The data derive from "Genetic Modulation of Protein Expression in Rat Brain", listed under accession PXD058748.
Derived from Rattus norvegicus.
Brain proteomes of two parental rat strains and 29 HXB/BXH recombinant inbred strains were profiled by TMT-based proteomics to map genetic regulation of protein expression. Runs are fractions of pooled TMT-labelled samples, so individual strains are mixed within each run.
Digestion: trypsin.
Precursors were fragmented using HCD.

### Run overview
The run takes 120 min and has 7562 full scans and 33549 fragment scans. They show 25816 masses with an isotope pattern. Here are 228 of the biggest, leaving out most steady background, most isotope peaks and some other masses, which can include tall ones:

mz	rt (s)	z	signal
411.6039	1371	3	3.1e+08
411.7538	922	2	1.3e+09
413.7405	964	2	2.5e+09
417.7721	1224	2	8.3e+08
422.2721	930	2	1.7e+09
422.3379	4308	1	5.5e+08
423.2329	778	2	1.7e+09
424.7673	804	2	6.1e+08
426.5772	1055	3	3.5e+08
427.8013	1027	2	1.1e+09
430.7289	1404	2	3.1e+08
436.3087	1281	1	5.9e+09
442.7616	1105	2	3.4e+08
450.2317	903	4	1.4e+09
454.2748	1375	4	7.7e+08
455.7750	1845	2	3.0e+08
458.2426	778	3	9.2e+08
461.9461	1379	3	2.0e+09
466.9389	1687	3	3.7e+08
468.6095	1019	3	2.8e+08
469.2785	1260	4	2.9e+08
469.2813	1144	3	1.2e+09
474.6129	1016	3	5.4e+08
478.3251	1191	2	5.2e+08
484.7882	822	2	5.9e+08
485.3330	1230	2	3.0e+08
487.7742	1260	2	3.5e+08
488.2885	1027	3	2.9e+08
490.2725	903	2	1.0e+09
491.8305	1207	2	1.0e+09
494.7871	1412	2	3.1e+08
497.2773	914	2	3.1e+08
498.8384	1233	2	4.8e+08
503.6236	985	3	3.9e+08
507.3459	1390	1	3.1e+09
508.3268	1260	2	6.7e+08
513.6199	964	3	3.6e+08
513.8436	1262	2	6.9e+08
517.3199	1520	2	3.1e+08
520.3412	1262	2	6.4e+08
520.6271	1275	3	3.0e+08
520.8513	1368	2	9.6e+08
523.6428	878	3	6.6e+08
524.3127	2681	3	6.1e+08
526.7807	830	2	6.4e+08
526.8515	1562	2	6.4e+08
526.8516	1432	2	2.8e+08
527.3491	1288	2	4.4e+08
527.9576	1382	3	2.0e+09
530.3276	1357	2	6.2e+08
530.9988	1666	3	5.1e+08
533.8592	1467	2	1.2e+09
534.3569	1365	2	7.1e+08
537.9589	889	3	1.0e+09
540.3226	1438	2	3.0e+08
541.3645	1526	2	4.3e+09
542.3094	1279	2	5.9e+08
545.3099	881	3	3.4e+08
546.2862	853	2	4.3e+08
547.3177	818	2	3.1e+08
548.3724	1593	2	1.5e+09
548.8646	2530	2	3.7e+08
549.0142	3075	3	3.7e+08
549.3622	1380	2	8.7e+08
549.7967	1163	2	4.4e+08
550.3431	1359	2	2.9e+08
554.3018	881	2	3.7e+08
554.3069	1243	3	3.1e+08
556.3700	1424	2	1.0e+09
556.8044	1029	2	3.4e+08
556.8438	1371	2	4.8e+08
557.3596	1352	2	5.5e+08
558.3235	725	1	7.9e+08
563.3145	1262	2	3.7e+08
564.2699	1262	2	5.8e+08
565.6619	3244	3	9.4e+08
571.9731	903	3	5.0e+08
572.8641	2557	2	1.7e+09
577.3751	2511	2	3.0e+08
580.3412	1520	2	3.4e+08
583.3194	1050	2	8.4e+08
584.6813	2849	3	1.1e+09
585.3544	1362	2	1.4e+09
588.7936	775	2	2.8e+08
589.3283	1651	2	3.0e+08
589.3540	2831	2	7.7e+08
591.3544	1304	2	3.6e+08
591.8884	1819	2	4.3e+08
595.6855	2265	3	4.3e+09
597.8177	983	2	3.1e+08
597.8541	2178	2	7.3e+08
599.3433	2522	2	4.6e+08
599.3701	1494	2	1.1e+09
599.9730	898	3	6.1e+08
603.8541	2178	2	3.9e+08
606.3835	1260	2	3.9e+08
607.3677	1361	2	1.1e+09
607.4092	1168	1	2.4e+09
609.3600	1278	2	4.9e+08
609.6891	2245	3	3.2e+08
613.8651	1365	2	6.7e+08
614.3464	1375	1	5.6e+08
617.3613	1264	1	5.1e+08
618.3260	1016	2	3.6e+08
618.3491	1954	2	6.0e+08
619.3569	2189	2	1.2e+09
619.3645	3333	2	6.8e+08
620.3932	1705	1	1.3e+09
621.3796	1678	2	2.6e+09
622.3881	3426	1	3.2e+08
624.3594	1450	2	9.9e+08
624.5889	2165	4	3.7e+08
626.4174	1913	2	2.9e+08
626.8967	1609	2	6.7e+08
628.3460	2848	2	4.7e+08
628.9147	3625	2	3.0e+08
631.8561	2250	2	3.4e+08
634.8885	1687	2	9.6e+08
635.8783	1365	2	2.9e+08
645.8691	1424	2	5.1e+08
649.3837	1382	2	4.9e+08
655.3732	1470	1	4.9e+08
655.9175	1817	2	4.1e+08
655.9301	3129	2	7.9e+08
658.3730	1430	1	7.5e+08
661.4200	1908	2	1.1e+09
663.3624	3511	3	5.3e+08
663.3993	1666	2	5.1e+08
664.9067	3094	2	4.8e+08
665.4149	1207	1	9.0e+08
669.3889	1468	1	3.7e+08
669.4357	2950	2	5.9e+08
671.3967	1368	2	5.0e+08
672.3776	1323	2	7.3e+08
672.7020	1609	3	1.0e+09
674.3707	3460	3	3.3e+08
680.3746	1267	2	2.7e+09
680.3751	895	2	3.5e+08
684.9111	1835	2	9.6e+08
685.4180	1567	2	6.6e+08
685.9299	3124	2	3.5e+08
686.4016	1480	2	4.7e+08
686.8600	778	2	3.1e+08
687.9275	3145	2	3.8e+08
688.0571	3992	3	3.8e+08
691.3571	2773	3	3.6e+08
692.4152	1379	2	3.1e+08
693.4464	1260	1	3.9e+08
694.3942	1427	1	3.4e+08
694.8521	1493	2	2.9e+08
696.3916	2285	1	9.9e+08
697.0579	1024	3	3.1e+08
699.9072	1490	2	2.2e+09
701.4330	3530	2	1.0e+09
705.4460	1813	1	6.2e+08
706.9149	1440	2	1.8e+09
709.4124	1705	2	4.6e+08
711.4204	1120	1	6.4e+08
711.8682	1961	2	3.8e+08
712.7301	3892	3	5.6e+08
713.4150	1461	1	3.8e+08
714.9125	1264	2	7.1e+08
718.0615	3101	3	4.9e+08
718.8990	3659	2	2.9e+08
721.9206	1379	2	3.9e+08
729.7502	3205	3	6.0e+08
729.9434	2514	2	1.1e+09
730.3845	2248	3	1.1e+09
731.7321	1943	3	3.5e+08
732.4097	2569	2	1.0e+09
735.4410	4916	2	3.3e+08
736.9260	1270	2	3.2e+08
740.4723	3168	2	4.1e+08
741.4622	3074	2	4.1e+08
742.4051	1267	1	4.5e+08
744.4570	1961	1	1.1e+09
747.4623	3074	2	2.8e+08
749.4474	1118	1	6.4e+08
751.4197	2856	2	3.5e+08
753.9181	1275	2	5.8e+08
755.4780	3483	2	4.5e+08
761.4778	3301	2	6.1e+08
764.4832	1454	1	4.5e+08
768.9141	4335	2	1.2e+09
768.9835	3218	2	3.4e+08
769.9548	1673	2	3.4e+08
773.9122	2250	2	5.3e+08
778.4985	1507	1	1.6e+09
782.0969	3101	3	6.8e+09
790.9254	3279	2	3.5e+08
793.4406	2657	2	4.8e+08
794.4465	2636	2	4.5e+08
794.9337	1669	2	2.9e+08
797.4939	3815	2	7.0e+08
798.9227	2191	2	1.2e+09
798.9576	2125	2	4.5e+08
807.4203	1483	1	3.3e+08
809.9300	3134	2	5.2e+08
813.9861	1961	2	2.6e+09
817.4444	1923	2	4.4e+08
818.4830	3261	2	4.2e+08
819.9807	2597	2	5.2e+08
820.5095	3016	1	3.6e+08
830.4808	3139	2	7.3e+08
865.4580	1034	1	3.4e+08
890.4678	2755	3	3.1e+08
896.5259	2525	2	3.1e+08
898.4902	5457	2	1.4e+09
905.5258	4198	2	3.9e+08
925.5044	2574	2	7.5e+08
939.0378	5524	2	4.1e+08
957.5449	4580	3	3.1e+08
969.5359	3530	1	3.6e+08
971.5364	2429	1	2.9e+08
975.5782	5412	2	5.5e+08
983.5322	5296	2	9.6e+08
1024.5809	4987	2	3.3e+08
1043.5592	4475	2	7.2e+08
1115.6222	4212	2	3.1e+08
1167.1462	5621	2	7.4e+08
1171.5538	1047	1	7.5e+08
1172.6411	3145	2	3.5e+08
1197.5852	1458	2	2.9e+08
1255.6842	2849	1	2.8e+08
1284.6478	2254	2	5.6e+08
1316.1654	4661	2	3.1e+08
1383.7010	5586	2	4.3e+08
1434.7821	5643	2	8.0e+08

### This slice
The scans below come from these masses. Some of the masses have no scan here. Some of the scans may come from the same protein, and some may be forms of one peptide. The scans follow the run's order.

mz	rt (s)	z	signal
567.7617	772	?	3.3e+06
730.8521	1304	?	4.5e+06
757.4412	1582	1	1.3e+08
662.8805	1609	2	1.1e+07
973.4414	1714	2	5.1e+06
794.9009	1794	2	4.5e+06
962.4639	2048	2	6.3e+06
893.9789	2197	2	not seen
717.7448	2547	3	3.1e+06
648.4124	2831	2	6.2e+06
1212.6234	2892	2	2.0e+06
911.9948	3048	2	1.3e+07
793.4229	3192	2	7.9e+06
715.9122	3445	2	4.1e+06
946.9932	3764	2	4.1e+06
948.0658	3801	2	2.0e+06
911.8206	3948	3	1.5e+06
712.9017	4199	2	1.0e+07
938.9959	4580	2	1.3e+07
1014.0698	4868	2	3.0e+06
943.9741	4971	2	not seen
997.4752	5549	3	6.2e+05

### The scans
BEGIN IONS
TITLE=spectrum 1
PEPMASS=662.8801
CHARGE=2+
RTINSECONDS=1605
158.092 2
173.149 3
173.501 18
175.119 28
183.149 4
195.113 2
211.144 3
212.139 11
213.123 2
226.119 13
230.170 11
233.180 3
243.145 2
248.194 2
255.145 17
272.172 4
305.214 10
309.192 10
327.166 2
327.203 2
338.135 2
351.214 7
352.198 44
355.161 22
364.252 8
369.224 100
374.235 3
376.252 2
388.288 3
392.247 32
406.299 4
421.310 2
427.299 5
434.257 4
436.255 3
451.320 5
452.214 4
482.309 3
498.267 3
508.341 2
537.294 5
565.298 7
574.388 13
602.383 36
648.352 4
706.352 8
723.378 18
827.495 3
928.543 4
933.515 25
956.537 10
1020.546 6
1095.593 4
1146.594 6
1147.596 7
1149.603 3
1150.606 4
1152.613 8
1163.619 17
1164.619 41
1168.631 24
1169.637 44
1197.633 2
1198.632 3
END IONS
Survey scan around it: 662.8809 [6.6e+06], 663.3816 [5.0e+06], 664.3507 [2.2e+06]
Proposed sequence: [TMTpro]-SPLPQEPPR
Posterior probability: 99%
Assigned peaks: [(158.092, "y1-NH3"), (175.119, "y1"), (183.149, "PL-CO internal"), (195.113, "PP internal"), (211.144, "PL internal"), (226.119, "PQ internal"), (255.145, "y2-NH3"), (272.172, "y2"), (305.214, "intact tag"), (351.214, "y3-H2O"), (352.198, "y3-NH3"), (355.161, "PQE internal"), (364.252, "a1"), (369.224, "y3"), (392.247, "b1"), (436.255, "PLPQ internal"), (452.214, "PQEP internal"), (498.267, "y4"), (565.298, "PLPQE internal"), (574.388, "a3"), (602.383, "b3"), (706.352, "y6-NH3"), (723.378, "y6"), (827.495, "b5"), (928.543, "a6"), (933.515, "y8"), (956.537, "b6")]

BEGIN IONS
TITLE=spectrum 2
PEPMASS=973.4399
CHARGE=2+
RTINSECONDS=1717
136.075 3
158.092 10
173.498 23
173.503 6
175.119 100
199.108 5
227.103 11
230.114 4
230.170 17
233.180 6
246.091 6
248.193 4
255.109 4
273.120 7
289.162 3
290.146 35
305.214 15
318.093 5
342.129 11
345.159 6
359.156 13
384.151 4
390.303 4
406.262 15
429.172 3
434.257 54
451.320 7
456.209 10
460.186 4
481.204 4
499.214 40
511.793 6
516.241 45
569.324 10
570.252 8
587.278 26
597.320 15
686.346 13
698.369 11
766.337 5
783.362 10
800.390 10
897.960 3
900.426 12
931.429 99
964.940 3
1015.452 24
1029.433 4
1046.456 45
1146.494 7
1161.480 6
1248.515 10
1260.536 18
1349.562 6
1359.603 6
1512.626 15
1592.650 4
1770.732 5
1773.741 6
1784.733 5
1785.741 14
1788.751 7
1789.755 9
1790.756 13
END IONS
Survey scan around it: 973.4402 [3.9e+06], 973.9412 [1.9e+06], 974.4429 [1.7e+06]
Proposed sequence: [TMTpro]-EYTSDDMNVAPEDR
Posterior probability: 99%
Assigned peaks: [(136.075, "imm(Y)"), (158.092, "y1-NH3"), (175.119, "y1"), (199.108, "PE-CO internal"), (227.103, "PE internal"), (246.091, "MN internal"), (273.120, "y2-NH3"), (290.146, "y2"), (305.214, "intact tag"), (318.093, "SDD internal"), (342.129, "PED internal"), (345.159, "MNV internal"), (406.262, "a1"), (434.257, "b1"), (460.186, "DMNV internal"), (499.214, "y4-NH3"), (516.241, "y4"), (569.324, "a2"), (570.252, "y5-NH3"), (587.278, "y5"), (597.320, "b2"), (686.346, "y6"), (698.369, "b3"), (783.362, "y7-NH3"), (800.390, "y7"), (900.426, "b5"), (931.429, "y8"), (1015.452, "b6"), (1029.433, "y9-NH3"), (1046.456, "y9"), (1146.494, "b7"), (1161.480, "y10"), (1248.515, "y11"), (1260.536, "b8"), (1349.562, "y12"), (1359.603, "b9"), (1512.626, "y13")]

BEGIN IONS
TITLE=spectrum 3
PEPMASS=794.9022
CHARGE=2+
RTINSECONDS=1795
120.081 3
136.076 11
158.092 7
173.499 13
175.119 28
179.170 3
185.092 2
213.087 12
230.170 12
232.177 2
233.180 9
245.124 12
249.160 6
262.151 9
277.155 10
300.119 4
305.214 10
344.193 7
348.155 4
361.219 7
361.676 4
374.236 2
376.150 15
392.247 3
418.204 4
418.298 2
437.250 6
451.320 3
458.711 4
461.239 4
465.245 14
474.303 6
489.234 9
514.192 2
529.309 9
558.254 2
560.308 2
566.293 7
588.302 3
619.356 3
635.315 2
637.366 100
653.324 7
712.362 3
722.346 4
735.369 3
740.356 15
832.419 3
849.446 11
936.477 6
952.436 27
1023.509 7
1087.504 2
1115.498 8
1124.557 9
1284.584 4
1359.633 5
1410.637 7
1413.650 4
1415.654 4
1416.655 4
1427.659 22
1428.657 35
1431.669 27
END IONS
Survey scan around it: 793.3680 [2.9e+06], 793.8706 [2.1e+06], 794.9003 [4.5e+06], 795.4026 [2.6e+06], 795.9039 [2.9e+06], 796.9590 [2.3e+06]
Proposed sequence: [TMTpro]-C[Carbamidomethyl]TSSPDYLVSR
Posterior probability: 99%
Assigned peaks: [(136.076, "imm(Y)"), (158.092, "y1-NH3"), (175.119, "y1"), (185.092, "SP internal"), (213.087, "PD internal"), (245.124, "y2-NH3"), (249.160, "YL-CO internal"), (262.151, "y2"), (277.155, "YL internal"), (300.119, "SPD internal"), (305.214, "intact tag"), (344.193, "y3-NH3"), (361.219, "y3"), (376.150, "PDY internal"), (437.250, "a1"), (465.245, "b1"), (474.303, "y4"), (489.234, "PDYL internal"), (566.293, "b2"), (588.302, "PDYLV internal"), (619.356, "y5-H2O"), (635.315, "b3-H2O"), (637.366, "y5"), (653.324, "b3"), (712.362, "a4"), (722.346, "b4-H2O"), (735.369, "y6-NH3"), (740.356, "b4"), (832.419, "y7-NH3"), (849.446, "y7"), (936.477, "y8"), (952.436, "b6"), (1023.509, "y9"), (1087.504, "a7"), (1115.498, "b7"), (1124.557, "y10")]

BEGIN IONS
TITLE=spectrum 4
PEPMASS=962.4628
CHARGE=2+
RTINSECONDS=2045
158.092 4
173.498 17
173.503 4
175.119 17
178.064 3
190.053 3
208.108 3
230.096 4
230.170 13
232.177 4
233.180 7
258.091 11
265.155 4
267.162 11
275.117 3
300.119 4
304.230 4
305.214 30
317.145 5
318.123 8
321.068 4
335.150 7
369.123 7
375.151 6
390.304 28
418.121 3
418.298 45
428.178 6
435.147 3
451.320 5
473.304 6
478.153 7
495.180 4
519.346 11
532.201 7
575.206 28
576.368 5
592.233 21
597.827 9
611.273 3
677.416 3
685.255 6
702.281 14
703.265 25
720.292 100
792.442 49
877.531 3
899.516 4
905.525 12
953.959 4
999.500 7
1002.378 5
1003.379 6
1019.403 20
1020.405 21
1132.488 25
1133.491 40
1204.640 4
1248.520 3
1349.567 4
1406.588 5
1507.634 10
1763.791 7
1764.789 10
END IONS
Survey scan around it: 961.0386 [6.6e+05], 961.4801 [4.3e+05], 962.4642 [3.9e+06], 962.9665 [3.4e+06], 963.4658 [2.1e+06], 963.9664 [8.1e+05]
Proposed sequence: [TMTpro]-LTGTDIPSDQPC[Carbamidomethyl]C[Carbamidomethyl]R
Posterior probability: 99%
Assigned peaks: [(158.092, "y1-NH3"), (175.119, "y1"), (230.096, "PC[Carbamidomethyl]-CO internal"), (258.091, "PC[Carbamidomethyl] internal"), (300.119, "PSD internal"), (305.214, "intact tag"), (318.123, "y2-NH3"), (321.068, "C[Carbamidomethyl]C[Carbamidomethyl] internal"), (335.150, "y2"), (375.151, "TGTD internal"), (390.304, "a1"), (418.121, "PC[Carbamidomethyl]C[Carbamidomethyl] internal"), (418.298, "b1"), (428.178, "PSDQ internal"), (478.153, "y3-NH3"), (495.180, "y3"), (519.346, "b2"), (575.206, "y4-NH3"), (576.368, "b3"), (592.233, "y4"), (677.416, "b4"), (703.265, "y5-NH3"), (720.292, "y5"), (792.442, "b5"), (877.531, "a6"), (905.525, "b6"), (953.959, "precursor-NH3²⁺"), (1002.378, "y8-NH3"), (1003.379, "y8-NH3 iso1"), (1019.403, "y8"), (1020.405, "y8 iso1"), (1132.488, "y9"), (1204.640, "b9")]

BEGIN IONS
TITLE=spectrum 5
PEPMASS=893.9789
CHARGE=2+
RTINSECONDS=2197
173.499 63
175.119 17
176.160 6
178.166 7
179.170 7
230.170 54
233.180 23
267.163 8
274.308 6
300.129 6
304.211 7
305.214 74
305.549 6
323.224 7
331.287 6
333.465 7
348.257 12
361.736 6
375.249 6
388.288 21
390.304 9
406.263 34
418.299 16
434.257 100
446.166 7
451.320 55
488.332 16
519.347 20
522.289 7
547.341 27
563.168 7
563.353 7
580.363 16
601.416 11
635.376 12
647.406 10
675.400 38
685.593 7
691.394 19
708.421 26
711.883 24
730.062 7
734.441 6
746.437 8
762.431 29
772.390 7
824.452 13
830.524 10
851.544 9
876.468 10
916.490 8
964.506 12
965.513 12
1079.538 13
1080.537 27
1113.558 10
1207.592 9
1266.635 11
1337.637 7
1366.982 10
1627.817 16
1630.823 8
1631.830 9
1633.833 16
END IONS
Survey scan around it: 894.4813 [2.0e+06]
Proposed sequence: [TMTpro]-ELQSMADQEK[TMTpro]
Posterior probability: 99%
Assigned peaks: [(305.214, "intact tag"), (406.263, "a1"), (434.257, "b1"), (451.320, "y1"), (519.347, "a2"), (547.341, "b2"), (580.363, "y2"), (647.406, "a3"), (675.400, "b3"), (691.394, "y3-NH3"), (708.421, "y3"), (734.441, "a4"), (762.431, "b4"), (876.468, "y5-H2O"), (964.506, "b6"), (965.513, "b6 iso1"), (1079.538, "b7"), (1207.592, "b8")]

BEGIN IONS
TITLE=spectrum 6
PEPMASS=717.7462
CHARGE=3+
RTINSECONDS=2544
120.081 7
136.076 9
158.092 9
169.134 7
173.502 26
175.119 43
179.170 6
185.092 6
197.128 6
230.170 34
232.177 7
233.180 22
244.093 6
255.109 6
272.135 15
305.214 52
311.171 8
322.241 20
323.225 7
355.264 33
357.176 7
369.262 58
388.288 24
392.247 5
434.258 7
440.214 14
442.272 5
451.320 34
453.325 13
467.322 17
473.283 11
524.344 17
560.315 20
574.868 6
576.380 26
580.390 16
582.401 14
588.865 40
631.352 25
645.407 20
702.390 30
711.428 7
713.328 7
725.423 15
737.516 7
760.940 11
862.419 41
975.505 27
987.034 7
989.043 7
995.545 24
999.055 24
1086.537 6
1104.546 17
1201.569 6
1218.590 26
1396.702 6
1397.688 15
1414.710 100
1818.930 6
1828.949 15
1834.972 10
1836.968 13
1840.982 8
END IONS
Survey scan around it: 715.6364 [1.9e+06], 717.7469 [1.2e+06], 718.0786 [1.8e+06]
Proposed sequence: [TMTpro]-K[TMTpro]PVNELC[Carbamidomethyl]AASALNR
Posterior probability: 99%
Assigned peaks: [(158.092, "y1-NH3"), (169.134, "PV-CO internal"), (175.119, "y1"), (197.128, "PV internal"), (244.093, "NE internal"), (272.135, "y2-NH3"), (305.214, "intact tag"), (311.171, "PVN internal"), (357.176, "NEL internal"), (369.262, "b1²⁺"), (440.214, "PVNE internal"), (467.322, "b3²⁺"), (473.283, "y4"), (524.344, "b4²⁺"), (560.315, "y5"), (588.865, "b5²⁺"), (631.352, "y6"), (645.407, "b6²⁺"), (702.390, "y7"), (713.328, "PVNELC[Carbamidomethyl] internal"), (725.423, "b7²⁺"), (737.516, "b1"), (760.940, "b8²⁺"), (862.419, "y8"), (975.505, "y9"), (1086.537, "y10-H2O"), (1104.546, "y10"), (1201.569, "y11-NH3"), (1218.590, "y11"), (1396.702, "y13-H2O"), (1397.688, "y13-NH3"), (1414.710, "y13")]

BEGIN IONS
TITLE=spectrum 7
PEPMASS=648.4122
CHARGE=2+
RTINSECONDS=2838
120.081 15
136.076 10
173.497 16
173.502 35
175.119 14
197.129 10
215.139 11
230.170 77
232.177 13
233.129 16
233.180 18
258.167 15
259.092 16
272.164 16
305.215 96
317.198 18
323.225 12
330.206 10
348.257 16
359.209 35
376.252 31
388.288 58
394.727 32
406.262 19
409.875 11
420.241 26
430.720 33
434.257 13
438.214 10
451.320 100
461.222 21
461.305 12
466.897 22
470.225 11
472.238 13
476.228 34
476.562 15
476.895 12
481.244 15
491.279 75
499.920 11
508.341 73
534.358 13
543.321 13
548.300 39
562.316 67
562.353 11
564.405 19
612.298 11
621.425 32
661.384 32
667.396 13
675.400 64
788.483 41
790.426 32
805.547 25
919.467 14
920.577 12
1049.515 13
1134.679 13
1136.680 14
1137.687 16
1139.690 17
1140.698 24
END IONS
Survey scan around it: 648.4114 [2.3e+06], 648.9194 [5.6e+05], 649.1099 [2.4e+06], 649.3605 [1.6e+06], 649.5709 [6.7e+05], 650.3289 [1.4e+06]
Proposed sequence: [TMTpro]-ADALLGK[TMTpro]
Posterior probability: 50%
Could also be: [TMTpro]-ADAIIGK[TMTpro] - 50%
Assigned peaks for the leading candidate: [(305.215, "intact tag"), (348.257, "a1"), (376.252, "b1"), (451.320, "y1"), (491.279, "b2"), (508.341, "y2"), (562.316, "b3"), (621.425, "y3"), (675.400, "b4"), (788.483, "b5"), (805.547, "y5"), (920.577, "y6")]

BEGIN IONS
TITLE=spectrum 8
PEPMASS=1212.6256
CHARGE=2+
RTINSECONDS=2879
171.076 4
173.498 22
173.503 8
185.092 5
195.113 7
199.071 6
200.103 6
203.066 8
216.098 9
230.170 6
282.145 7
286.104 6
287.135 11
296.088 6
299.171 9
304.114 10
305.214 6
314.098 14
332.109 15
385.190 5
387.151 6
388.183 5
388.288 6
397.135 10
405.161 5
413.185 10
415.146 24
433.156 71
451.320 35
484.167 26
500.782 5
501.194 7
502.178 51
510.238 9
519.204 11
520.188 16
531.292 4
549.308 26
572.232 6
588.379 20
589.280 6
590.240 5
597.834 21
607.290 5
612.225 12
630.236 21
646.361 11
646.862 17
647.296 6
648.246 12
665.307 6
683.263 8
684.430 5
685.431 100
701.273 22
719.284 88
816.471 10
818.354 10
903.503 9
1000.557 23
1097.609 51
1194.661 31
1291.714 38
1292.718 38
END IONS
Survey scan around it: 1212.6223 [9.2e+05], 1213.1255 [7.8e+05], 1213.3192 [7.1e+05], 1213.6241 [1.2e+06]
Proposed sequence: [Acetyl]-SSDTSQAVITTPPPPSMPHK[TMTpro]
Posterior probability: 99%
Assigned peaks: [(185.092, "PS internal"), (195.113, "PP internal"), (199.071, "b2-H2O"), (200.103, "QA internal"), (203.066, "SD internal"), (216.098, "SQ internal"), (282.145, "PPS internal"), (287.135, "SQA internal"), (299.171, "QAV internal"), (304.114, "a3"), (305.214, "intact tag"), (314.098, "b3-H2O"), (332.109, "b3"), (388.183, "TSQA internal"), (405.161, "a4"), (413.185, "PPSM internal"), (415.146, "b4-H2O"), (433.156, "b4"), (451.320, "y1"), (502.178, "b5-H2O"), (510.238, "PPPSM internal"), (520.188, "b5"), (588.379, "y2"), (607.290, "PPPPSM internal"), (630.236, "b6-H2O"), (647.296, "PPSMPH internal"), (648.246, "b6"), (685.431, "y3"), (701.273, "b7-H2O"), (719.284, "b7"), (816.471, "y4"), (818.354, "b8"), (903.503, "y5"), (1000.557, "y6"), (1097.609, "y7"), (1194.661, "y8"), (1291.714, "y9"), (1292.718, "y9 iso1")]

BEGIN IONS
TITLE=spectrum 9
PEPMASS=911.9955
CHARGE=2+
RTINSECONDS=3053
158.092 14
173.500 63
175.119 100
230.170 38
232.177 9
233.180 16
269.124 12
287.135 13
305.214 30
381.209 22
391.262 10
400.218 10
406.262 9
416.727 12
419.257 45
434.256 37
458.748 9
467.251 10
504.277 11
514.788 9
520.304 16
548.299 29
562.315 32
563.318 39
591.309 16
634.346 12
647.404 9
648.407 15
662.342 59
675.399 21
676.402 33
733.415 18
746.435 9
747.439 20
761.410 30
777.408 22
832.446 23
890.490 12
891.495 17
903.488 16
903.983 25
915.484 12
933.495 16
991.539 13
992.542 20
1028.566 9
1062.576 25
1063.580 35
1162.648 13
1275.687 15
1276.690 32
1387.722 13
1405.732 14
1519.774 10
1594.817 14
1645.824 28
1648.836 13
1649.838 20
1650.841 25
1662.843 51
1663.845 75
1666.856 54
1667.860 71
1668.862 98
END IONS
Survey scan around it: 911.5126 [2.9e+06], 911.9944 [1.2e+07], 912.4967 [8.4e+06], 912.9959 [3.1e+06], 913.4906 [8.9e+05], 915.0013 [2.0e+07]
Proposed sequence: [TMTpro]-NENVATLSVSSLER
Posterior probability: 99%
Assigned peaks: [(158.092, "y1-NH3"), (175.119, "y1"), (287.135, "y2-NH3"), (305.214, "intact tag"), (391.262, "a1"), (400.218, "y3-NH3"), (419.257, "b1"), (504.277, "y4"), (520.304, "a2"), (548.299, "b2"), (591.309, "y5"), (634.346, "a3"), (662.342, "b3"), (733.415, "a4"), (761.410, "b4"), (777.408, "y7"), (832.446, "b5"), (890.490, "y8"), (903.488, "precursor-NH3²⁺"), (903.983, "precursor-NH3²⁺ iso1"), (915.484, "b6-H2O"), (933.495, "b6"), (991.539, "y9"), (1028.566, "b7-H2O"), (1062.576, "y10"), (1275.687, "y12")]

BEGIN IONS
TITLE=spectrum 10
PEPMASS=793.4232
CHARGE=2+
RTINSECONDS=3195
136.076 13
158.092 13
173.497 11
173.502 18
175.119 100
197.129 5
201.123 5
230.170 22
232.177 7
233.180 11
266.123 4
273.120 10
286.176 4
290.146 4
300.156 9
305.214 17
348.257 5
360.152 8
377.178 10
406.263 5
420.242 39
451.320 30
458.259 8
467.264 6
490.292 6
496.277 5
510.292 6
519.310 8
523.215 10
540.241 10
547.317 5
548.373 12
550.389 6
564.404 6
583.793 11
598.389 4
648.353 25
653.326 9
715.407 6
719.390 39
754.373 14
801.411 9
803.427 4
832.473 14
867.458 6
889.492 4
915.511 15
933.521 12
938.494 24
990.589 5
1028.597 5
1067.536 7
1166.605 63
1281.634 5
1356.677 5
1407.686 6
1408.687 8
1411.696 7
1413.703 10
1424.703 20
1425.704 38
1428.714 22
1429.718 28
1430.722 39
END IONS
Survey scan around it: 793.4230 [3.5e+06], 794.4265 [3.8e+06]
Proposed sequence: [TMTpro]-DVEALTLYSDR
Posterior probability: 99%
Assigned peaks: [(136.076, "imm(Y)"), (158.092, "y1-NH3"), (175.119, "y1"), (273.120, "y2-NH3"), (286.176, "ALT internal"), (290.146, "y2"), (300.156, "VEA internal"), (305.214, "intact tag"), (360.152, "y3-NH3"), (377.178, "y3"), (420.242, "b1"), (519.310, "b2"), (523.215, "y4-NH3"), (540.241, "y4"), (648.353, "b3"), (653.326, "y5"), (719.390, "b4"), (754.373, "y6"), (832.473, "b5"), (867.458, "y7"), (915.511, "b6-H2O"), (933.521, "b6"), (938.494, "y8"), (1028.597, "b7-H2O"), (1067.536, "y9"), (1166.605, "y10")]

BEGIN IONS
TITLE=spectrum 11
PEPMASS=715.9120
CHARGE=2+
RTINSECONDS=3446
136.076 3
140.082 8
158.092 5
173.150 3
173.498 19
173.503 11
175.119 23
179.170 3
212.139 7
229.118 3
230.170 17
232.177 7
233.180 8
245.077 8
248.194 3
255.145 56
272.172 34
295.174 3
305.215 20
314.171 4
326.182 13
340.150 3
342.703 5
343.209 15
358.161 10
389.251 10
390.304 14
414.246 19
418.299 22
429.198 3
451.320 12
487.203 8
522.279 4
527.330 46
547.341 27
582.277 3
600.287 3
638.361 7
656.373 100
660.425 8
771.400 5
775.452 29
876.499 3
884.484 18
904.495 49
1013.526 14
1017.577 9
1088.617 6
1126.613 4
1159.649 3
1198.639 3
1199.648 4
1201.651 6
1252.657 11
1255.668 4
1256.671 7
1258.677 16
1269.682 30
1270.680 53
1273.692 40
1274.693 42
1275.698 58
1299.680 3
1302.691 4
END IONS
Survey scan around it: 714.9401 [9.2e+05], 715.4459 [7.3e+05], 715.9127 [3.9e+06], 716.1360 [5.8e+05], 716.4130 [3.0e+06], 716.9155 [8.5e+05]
Proposed sequence: [TMTpro]-LEIDEIAAPR
Posterior probability: 99%
Assigned peaks: [(158.092, "y1-NH3"), (175.119, "y1"), (229.118, "ID internal"), (245.077, "DE internal"), (255.145, "y2-NH3"), (272.172, "y2"), (305.215, "intact tag"), (314.171, "EIA internal"), (326.182, "y3-NH3"), (340.150, "EID-H2O internal"), (343.209, "y3"), (358.161, "EID internal"), (390.304, "a1"), (414.246, "y4"), (418.299, "b1"), (429.198, "DEIA internal"), (487.203, "EIDE internal"), (527.330, "y5"), (547.341, "b2"), (638.361, "y6-H2O"), (656.373, "y6"), (660.425, "b3"), (771.400, "y7"), (775.452, "b4"), (876.499, "a5"), (884.484, "y8"), (904.495, "b5"), (1013.526, "y9"), (1017.577, "b6"), (1088.617, "b7"), (1159.649, "b8")]

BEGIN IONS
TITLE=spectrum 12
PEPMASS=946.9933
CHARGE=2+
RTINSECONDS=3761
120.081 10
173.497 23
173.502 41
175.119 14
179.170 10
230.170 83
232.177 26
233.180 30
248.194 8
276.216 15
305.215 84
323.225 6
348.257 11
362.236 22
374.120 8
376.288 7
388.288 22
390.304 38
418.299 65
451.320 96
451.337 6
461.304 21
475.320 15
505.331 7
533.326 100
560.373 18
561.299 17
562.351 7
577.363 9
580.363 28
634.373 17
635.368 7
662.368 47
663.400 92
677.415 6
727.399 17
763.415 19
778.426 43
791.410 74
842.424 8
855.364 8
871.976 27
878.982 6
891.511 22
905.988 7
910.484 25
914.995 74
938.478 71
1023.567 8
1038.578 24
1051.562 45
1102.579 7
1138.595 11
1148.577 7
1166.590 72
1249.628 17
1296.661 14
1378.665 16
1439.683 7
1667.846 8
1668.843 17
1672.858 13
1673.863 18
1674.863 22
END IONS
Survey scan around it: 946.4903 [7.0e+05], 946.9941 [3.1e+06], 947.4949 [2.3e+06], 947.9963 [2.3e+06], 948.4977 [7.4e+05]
Proposed sequence: [TMTpro]-LDEEFLDM[Oxidation]EK[TMTpro]
Posterior probability: 99%
Assigned peaks: [(120.081, "imm(F)"), (305.215, "intact tag"), (374.120, "DEE internal"), (390.304, "a1"), (418.299, "b1"), (451.320, "y1"), (505.331, "a2"), (533.326, "b2"), (562.351, "y2-H2O"), (580.363, "y2"), (634.373, "a3"), (662.368, "b3"), (663.400, "y3-CH4SO"), (727.399, "y3"), (763.415, "a4"), (778.426, "y4-CH4SO"), (791.410, "b4"), (842.424, "y4"), (891.511, "y5-CH4SO"), (910.484, "a5"), (914.995, "precursor-CH4SO²⁺"), (938.478, "b5"), (1023.567, "a6"), (1038.578, "y6-CH4SO"), (1051.562, "b6"), (1102.579, "y6"), (1138.595, "a7"), (1148.577, "b7-H2O"), (1166.590, "b7"), (1249.628, "b8-CH4SO"), (1296.661, "y8-CH4SO"), (1378.665, "b9-CH4SO")]

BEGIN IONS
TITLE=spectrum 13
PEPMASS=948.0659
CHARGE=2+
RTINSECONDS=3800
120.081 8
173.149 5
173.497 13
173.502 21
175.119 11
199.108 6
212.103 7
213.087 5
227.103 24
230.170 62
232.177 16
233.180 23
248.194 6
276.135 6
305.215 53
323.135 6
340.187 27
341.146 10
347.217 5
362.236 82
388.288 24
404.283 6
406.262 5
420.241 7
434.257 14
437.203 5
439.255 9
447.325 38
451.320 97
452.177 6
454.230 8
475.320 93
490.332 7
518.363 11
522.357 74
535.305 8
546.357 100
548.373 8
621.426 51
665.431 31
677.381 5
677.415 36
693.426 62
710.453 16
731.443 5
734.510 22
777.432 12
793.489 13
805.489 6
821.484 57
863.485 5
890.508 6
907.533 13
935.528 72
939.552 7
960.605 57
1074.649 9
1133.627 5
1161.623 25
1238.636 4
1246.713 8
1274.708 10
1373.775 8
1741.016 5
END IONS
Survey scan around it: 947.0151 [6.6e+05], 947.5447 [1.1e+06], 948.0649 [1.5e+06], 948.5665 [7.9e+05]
Proposed sequence: [TMTpro]-GIAFQNPEIVAK[TMTpro]
Posterior probability: 99%
Assigned peaks: [(120.081, "imm(F)"), (199.108, "PE-CO internal"), (212.103, "NP internal"), (227.103, "PE internal"), (276.135, "FQ internal"), (305.215, "intact tag"), (323.135, "NPE-H2O internal"), (340.187, "PEI internal"), (341.146, "NPE internal"), (362.236, "b1"), (439.255, "PEIV internal"), (447.325, "a2"), (451.320, "y1"), (454.230, "NPEI internal"), (475.320, "b2"), (518.363, "a3"), (522.357, "y2"), (546.357, "b3"), (621.426, "y3"), (665.431, "a4"), (693.426, "b4"), (734.510, "y4"), (793.489, "a5"), (821.484, "b5"), (907.533, "a6"), (935.528, "b6"), (939.552, "precursor-NH3²⁺"), (960.605, "y6"), (1074.649, "y7"), (1133.627, "a8"), (1161.623, "b8"), (1246.713, "a9"), (1274.708, "b9"), (1373.775, "b10")]

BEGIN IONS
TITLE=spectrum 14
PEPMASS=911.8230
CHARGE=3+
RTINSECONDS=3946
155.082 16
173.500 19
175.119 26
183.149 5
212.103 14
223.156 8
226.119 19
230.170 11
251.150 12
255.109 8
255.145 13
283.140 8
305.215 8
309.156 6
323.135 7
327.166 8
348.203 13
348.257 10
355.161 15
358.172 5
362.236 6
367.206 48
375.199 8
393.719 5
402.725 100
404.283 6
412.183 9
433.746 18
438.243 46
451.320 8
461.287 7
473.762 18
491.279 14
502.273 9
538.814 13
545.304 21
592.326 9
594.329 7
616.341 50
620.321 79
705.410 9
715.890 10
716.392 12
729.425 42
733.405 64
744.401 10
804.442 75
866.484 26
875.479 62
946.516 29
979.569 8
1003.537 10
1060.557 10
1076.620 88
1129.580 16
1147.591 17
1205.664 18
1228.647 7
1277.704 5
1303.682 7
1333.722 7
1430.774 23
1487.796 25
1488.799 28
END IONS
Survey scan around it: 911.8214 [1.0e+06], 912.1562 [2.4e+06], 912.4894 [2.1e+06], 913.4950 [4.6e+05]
Proposed sequence: [TMTpro]-GEELAAAGGSVGPGAEPLHLAGLAER
Posterior probability: 99%
Assigned peaks: [(155.082, "GP internal"), (175.119, "y1"), (212.103, "GPG internal"), (223.156, "LH-CO internal"), (226.119, "PGA internal"), (251.150, "LH internal"), (283.140, "GPGA internal"), (305.215, "intact tag"), (348.203, "PLH internal"), (355.161, "PGAE internal"), (358.172, "y3-NH3"), (362.236, "b1"), (375.199, "y3"), (433.746, "y8²⁺"), (461.287, "PLHL internal"), (491.279, "b2"), (538.814, "y10²⁺"), (545.304, "y5"), (592.326, "a3"), (594.329, "y11-H2O²⁺"), (616.341, "y6"), (620.321, "b3"), (705.410, "a4"), (715.890, "y14²⁺"), (716.392, "y14²⁺ iso1"), (729.425, "y7"), (733.405, "b4"), (744.401, "y15²⁺"), (804.442, "b5"), (866.484, "y8"), (875.479, "b6"), (946.516, "b7"), (979.569, "y9"), (1003.537, "b8"), (1060.557, "b9"), (1076.620, "y10"), (1129.580, "b10-H2O"), (1147.591, "b10"), (1205.664, "y11"), (1228.647, "b11-H2O"), (1303.682, "b12"), (1333.722, "y13"), (1430.774, "y14"), (1487.796, "y15"), (1488.799, "y15 iso1")]

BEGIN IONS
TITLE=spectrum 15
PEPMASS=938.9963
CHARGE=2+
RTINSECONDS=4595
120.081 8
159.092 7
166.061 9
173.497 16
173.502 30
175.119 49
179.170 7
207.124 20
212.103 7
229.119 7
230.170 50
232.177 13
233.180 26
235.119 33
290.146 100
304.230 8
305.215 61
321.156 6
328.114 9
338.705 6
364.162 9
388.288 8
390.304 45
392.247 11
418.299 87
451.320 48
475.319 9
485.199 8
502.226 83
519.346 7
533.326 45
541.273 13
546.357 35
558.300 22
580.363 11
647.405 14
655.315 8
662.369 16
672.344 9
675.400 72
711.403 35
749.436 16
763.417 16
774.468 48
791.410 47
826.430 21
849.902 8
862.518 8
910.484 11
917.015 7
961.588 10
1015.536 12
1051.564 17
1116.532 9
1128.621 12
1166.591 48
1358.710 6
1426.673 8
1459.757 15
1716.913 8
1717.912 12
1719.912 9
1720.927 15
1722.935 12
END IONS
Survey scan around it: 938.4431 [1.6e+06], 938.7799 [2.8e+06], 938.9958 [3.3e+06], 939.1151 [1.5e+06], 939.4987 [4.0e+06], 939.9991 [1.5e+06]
Compared with scan 12, this peptide measures about 15.99 Da lighter. Shared peaks include that scan's b1, b2, b3, b4, b6, b7, y1 and y2. Shifted by that mass: that scan's y3 to 711.403, y4 to 826.430.
Proposed sequence: [TMTpro]-LDEEFLDMEK[TMTpro]
Posterior probability: 99%
Assigned peaks: [(120.081, "imm(F)"), (305.215, "intact tag"), (390.304, "a1"), (418.299, "b1"), (451.320, "y1"), (533.326, "b2"), (580.363, "y2"), (662.369, "b3"), (711.403, "y3"), (763.417, "a4"), (791.410, "b4"), (826.430, "y4"), (1051.564, "b6"), (1166.591, "b7"), (1426.673, "b9")]
Probable co-eluting peptide: [TMTpro]-LQEVPHEGPMC[Carbamidomethyl]DLLWSDPDDR (3+, m/z 938.44): y1 175.119, y2 290.146, y4 502.226, b2 546.357, b3 675.400, b4 774.468, y9 1116.532

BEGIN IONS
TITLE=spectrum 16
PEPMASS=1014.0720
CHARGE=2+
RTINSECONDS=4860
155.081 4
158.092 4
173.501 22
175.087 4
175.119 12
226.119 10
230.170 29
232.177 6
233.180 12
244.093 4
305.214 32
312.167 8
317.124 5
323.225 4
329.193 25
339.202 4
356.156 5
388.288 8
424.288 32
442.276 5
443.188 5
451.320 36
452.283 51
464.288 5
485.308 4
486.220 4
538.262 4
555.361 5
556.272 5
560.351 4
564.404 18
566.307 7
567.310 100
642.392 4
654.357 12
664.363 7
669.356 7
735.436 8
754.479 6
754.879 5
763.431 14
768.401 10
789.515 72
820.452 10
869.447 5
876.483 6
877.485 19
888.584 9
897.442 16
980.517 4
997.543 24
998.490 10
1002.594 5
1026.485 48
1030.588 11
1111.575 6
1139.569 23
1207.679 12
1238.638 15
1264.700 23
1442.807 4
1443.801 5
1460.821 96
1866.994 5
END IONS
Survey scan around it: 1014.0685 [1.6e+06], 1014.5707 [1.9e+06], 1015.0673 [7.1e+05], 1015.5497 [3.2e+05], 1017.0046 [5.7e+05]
Proposed sequence: [TMTpro]-FDPVGPLPGSNSLLPGR
Posterior probability: 90%
Assigned peaks: [(155.081, "GP internal"), (158.092, "y1-NH3"), (175.119, "y1"), (305.214, "intact tag"), (312.167, "y3-NH3"), (329.193, "y3"), (356.156, "PGSN internal"), (424.288, "a1"), (442.276, "y4"), (443.188, "PGSNS internal"), (452.283, "b1"), (464.288, "PVGPL internal"), (555.361, "y5"), (556.272, "PGSNSL internal"), (567.310, "b2"), (642.392, "y6"), (664.363, "b3"), (735.436, "a4"), (763.431, "b4"), (820.452, "b5"), (980.517, "y10-NH3"), (997.543, "y10"), (1002.594, "a7"), (1030.588, "b7"), (1207.679, "y12"), (1264.700, "y13"), (1442.807, "y15-H2O"), (1443.801, "y15-NH3"), (1460.821, "y15")]

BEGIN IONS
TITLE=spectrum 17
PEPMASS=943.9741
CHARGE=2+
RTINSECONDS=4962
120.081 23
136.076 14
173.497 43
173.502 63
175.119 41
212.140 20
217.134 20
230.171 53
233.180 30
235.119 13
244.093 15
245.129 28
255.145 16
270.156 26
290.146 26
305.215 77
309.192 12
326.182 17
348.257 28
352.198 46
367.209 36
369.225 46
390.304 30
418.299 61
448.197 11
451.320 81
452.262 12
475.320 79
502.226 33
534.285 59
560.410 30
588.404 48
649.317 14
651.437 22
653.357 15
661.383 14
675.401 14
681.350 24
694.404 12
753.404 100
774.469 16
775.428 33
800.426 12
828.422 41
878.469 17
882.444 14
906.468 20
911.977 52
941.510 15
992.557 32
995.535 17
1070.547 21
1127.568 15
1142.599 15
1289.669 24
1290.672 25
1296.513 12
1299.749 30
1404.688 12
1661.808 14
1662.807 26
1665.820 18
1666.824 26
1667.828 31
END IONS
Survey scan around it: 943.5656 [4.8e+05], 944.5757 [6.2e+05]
Proposed sequence: [TMTpro]-NDFFLEGPFM[Oxidation]PPR
Posterior probability: 99%
Assigned peaks: [(120.081, "imm(F)"), (175.119, "y1"), (255.145, "y2-NH3"), (305.215, "intact tag"), (352.198, "y3-NH3"), (369.225, "y3"), (452.262, "y4-CH4SO"), (534.285, "b2"), (653.357, "a3"), (681.350, "b3"), (753.404, "y7-CH4SO"), (800.426, "a4"), (828.422, "b4"), (882.444, "y8-CH4SO"), (911.977, "precursor-CH4SO²⁺"), (941.510, "b5"), (995.535, "y9-CH4SO"), (1070.547, "b6"), (1127.568, "b7"), (1142.599, "y10-CH4SO"), (1289.669, "y11-CH4SO"), (1290.672, "y11-CH4SO iso1"), (1404.688, "y12-CH4SO")]

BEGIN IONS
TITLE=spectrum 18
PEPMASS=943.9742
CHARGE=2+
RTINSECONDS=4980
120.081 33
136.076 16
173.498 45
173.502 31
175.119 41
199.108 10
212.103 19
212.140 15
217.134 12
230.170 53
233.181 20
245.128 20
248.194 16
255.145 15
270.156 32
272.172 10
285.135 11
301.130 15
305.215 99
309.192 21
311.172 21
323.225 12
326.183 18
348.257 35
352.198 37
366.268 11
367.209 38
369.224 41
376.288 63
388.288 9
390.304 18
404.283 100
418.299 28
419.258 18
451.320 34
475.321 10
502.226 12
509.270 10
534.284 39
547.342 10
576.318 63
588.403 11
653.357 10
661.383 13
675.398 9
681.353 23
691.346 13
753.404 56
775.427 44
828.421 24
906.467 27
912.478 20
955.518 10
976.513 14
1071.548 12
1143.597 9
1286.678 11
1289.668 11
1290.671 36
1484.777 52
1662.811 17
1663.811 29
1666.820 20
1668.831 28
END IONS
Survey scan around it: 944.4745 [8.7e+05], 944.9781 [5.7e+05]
Same precursor as scan 17 and at about the same time. Recurring here: scan 17's b2, b3, b4, y1 and y3.
Proposed sequence: [TMTpro]-NDFFLEGPFM[Oxidation]PPR
Posterior probability: 99%
Assigned peaks: [(120.081, "imm(F)"), (175.119, "y1"), (255.145, "y2-NH3"), (272.172, "y2"), (305.215, "intact tag"), (352.198, "y3-NH3"), (369.224, "y3"), (419.258, "b1"), (534.284, "b2"), (653.357, "a3"), (681.353, "b3"), (753.404, "y7-CH4SO"), (828.421, "b4"), (1289.668, "y11-CH4SO")]

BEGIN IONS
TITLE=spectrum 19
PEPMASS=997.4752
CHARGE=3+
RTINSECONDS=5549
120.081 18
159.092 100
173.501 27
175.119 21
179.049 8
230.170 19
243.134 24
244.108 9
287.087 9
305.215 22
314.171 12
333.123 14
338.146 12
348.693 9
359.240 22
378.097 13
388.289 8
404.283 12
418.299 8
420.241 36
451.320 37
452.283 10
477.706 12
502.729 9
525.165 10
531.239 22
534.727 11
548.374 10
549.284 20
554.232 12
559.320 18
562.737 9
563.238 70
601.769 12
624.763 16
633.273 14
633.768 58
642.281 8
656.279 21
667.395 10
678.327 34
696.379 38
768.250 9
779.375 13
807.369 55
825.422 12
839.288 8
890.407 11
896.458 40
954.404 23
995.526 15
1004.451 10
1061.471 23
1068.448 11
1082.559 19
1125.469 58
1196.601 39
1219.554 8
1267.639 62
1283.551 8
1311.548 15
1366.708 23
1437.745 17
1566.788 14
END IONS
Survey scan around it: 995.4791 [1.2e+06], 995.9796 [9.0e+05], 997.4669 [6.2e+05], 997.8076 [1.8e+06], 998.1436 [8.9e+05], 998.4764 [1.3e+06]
Proposed sequence: [TMTpro]-DEEEM[Oxidation]NGWLEAVANSVAEHAEIAR
Posterior probability: 99%
Assigned peaks: [(159.092, "imm(W)"), (175.119, "y1"), (243.134, "LE internal"), (244.108, "GW internal"), (305.215, "intact tag"), (314.171, "LEA internal"), (338.146, "AEH internal"), (348.693, "y6²⁺"), (359.240, "y3"), (420.241, "b1"), (549.284, "b2"), (559.320, "y5"), (678.327, "b3"), (696.379, "y6"), (779.375, "a4"), (807.369, "b4"), (825.422, "y7"), (890.407, "b5-CH4SO"), (896.458, "y8"), (954.404, "b5"), (995.526, "y9"), (1004.451, "b6-CH4SO"), (1061.471, "b7-CH4SO"), (1068.448, "b6"), (1082.559, "y10"), (1125.469, "b7"), (1196.601, "y11"), (1267.639, "y12"), (1283.551, "a8"), (1311.548, "b8"), (1366.708, "y13"), (1437.745, "y14"), (1566.788, "y15")]

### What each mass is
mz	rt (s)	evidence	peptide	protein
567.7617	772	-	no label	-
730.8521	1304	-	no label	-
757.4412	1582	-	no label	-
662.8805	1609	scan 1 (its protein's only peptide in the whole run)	[TMTpro]-SPLPQEPPR	A1i3 (rests on one peptide)
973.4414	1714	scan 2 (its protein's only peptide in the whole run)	[TMTpro]-EYTSDDMNVAPEDR	Arfgef1 (rests on one peptide)
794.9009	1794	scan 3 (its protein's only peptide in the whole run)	[TMTpro]-C[Carbamidomethyl]TSSPDYLVSR	RCG21182, isoform CRA_a (A6J123) (rests on one peptide)
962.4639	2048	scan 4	[TMTpro]-LTGTDIPSDQPC[Carbamidomethyl]C[Carbamidomethyl]R	Sh3gl3
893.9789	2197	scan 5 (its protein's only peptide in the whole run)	[TMTpro]-ELQSMADQEK[TMTpro]	Pycr2 (rests on one peptide)
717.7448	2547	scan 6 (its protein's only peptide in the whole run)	[TMTpro]-K[TMTpro]PVNELC[Carbamidomethyl]AASALNR	Tgfbrap1 (rests on one peptide)
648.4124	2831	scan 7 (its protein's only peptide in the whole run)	[TMTpro]-ADALLGK[TMTpro] (I or L uncertain)	Wwp1 (rests on one peptide)
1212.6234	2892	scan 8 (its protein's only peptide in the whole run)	[Acetyl]-SSDTSQAVITTPPPPSMPHK[TMTpro]	Add3 (rests on one peptide)
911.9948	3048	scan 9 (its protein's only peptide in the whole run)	[TMTpro]-NENVATLSVSSLER	Adgrb1 (rests on one peptide)
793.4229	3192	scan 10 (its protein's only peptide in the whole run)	[TMTpro]-DVEALTLYSDR	Saraf (rests on one peptide)
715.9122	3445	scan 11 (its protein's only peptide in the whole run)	[TMTpro]-LEIDEIAAPR	Mettl14 (rests on one peptide)
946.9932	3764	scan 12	[TMTpro]-LDEEFLDM[Oxidation]EK[TMTpro]	Sh3gl3
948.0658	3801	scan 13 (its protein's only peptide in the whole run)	[TMTpro]-GIAFQNPEIVAK[TMTpro]	Lama2 (rests on one peptide)
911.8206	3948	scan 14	[TMTpro]-GEELAAAGGSVGPGAEPLHLAGLAER	Sptbn4
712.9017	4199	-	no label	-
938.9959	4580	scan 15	[TMTpro]-LDEEFLDMEK[TMTpro]	Sh3gl3
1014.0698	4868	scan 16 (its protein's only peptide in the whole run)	[TMTpro]-FDPVGPLPGSNSLLPGR	Fbxo7 (rests on one peptide)
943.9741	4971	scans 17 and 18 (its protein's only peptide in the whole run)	[TMTpro]-NDFFLEGPFM[Oxidation]PPR	Eif4g2 (rests on one peptide)
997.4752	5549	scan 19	[TMTpro]-DEEEM[Oxidation]NGWLEAVANSVAEHAEIAR	Sptbn4

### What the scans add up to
- Scans 4, 12 and 15: 2 peptides of Endophilin-A3 (Sh3gl3, O35180). These scans cover residues 29-38 and 278-291 of its 347 residues.
- Scans 14 and 19: 2 peptides of Spectrin, beta, non-erythrocytic 4 (Sptbn4, A0A0G2K677). These scans cover residues 766-791 and 2556-2579 of its 2609 residues.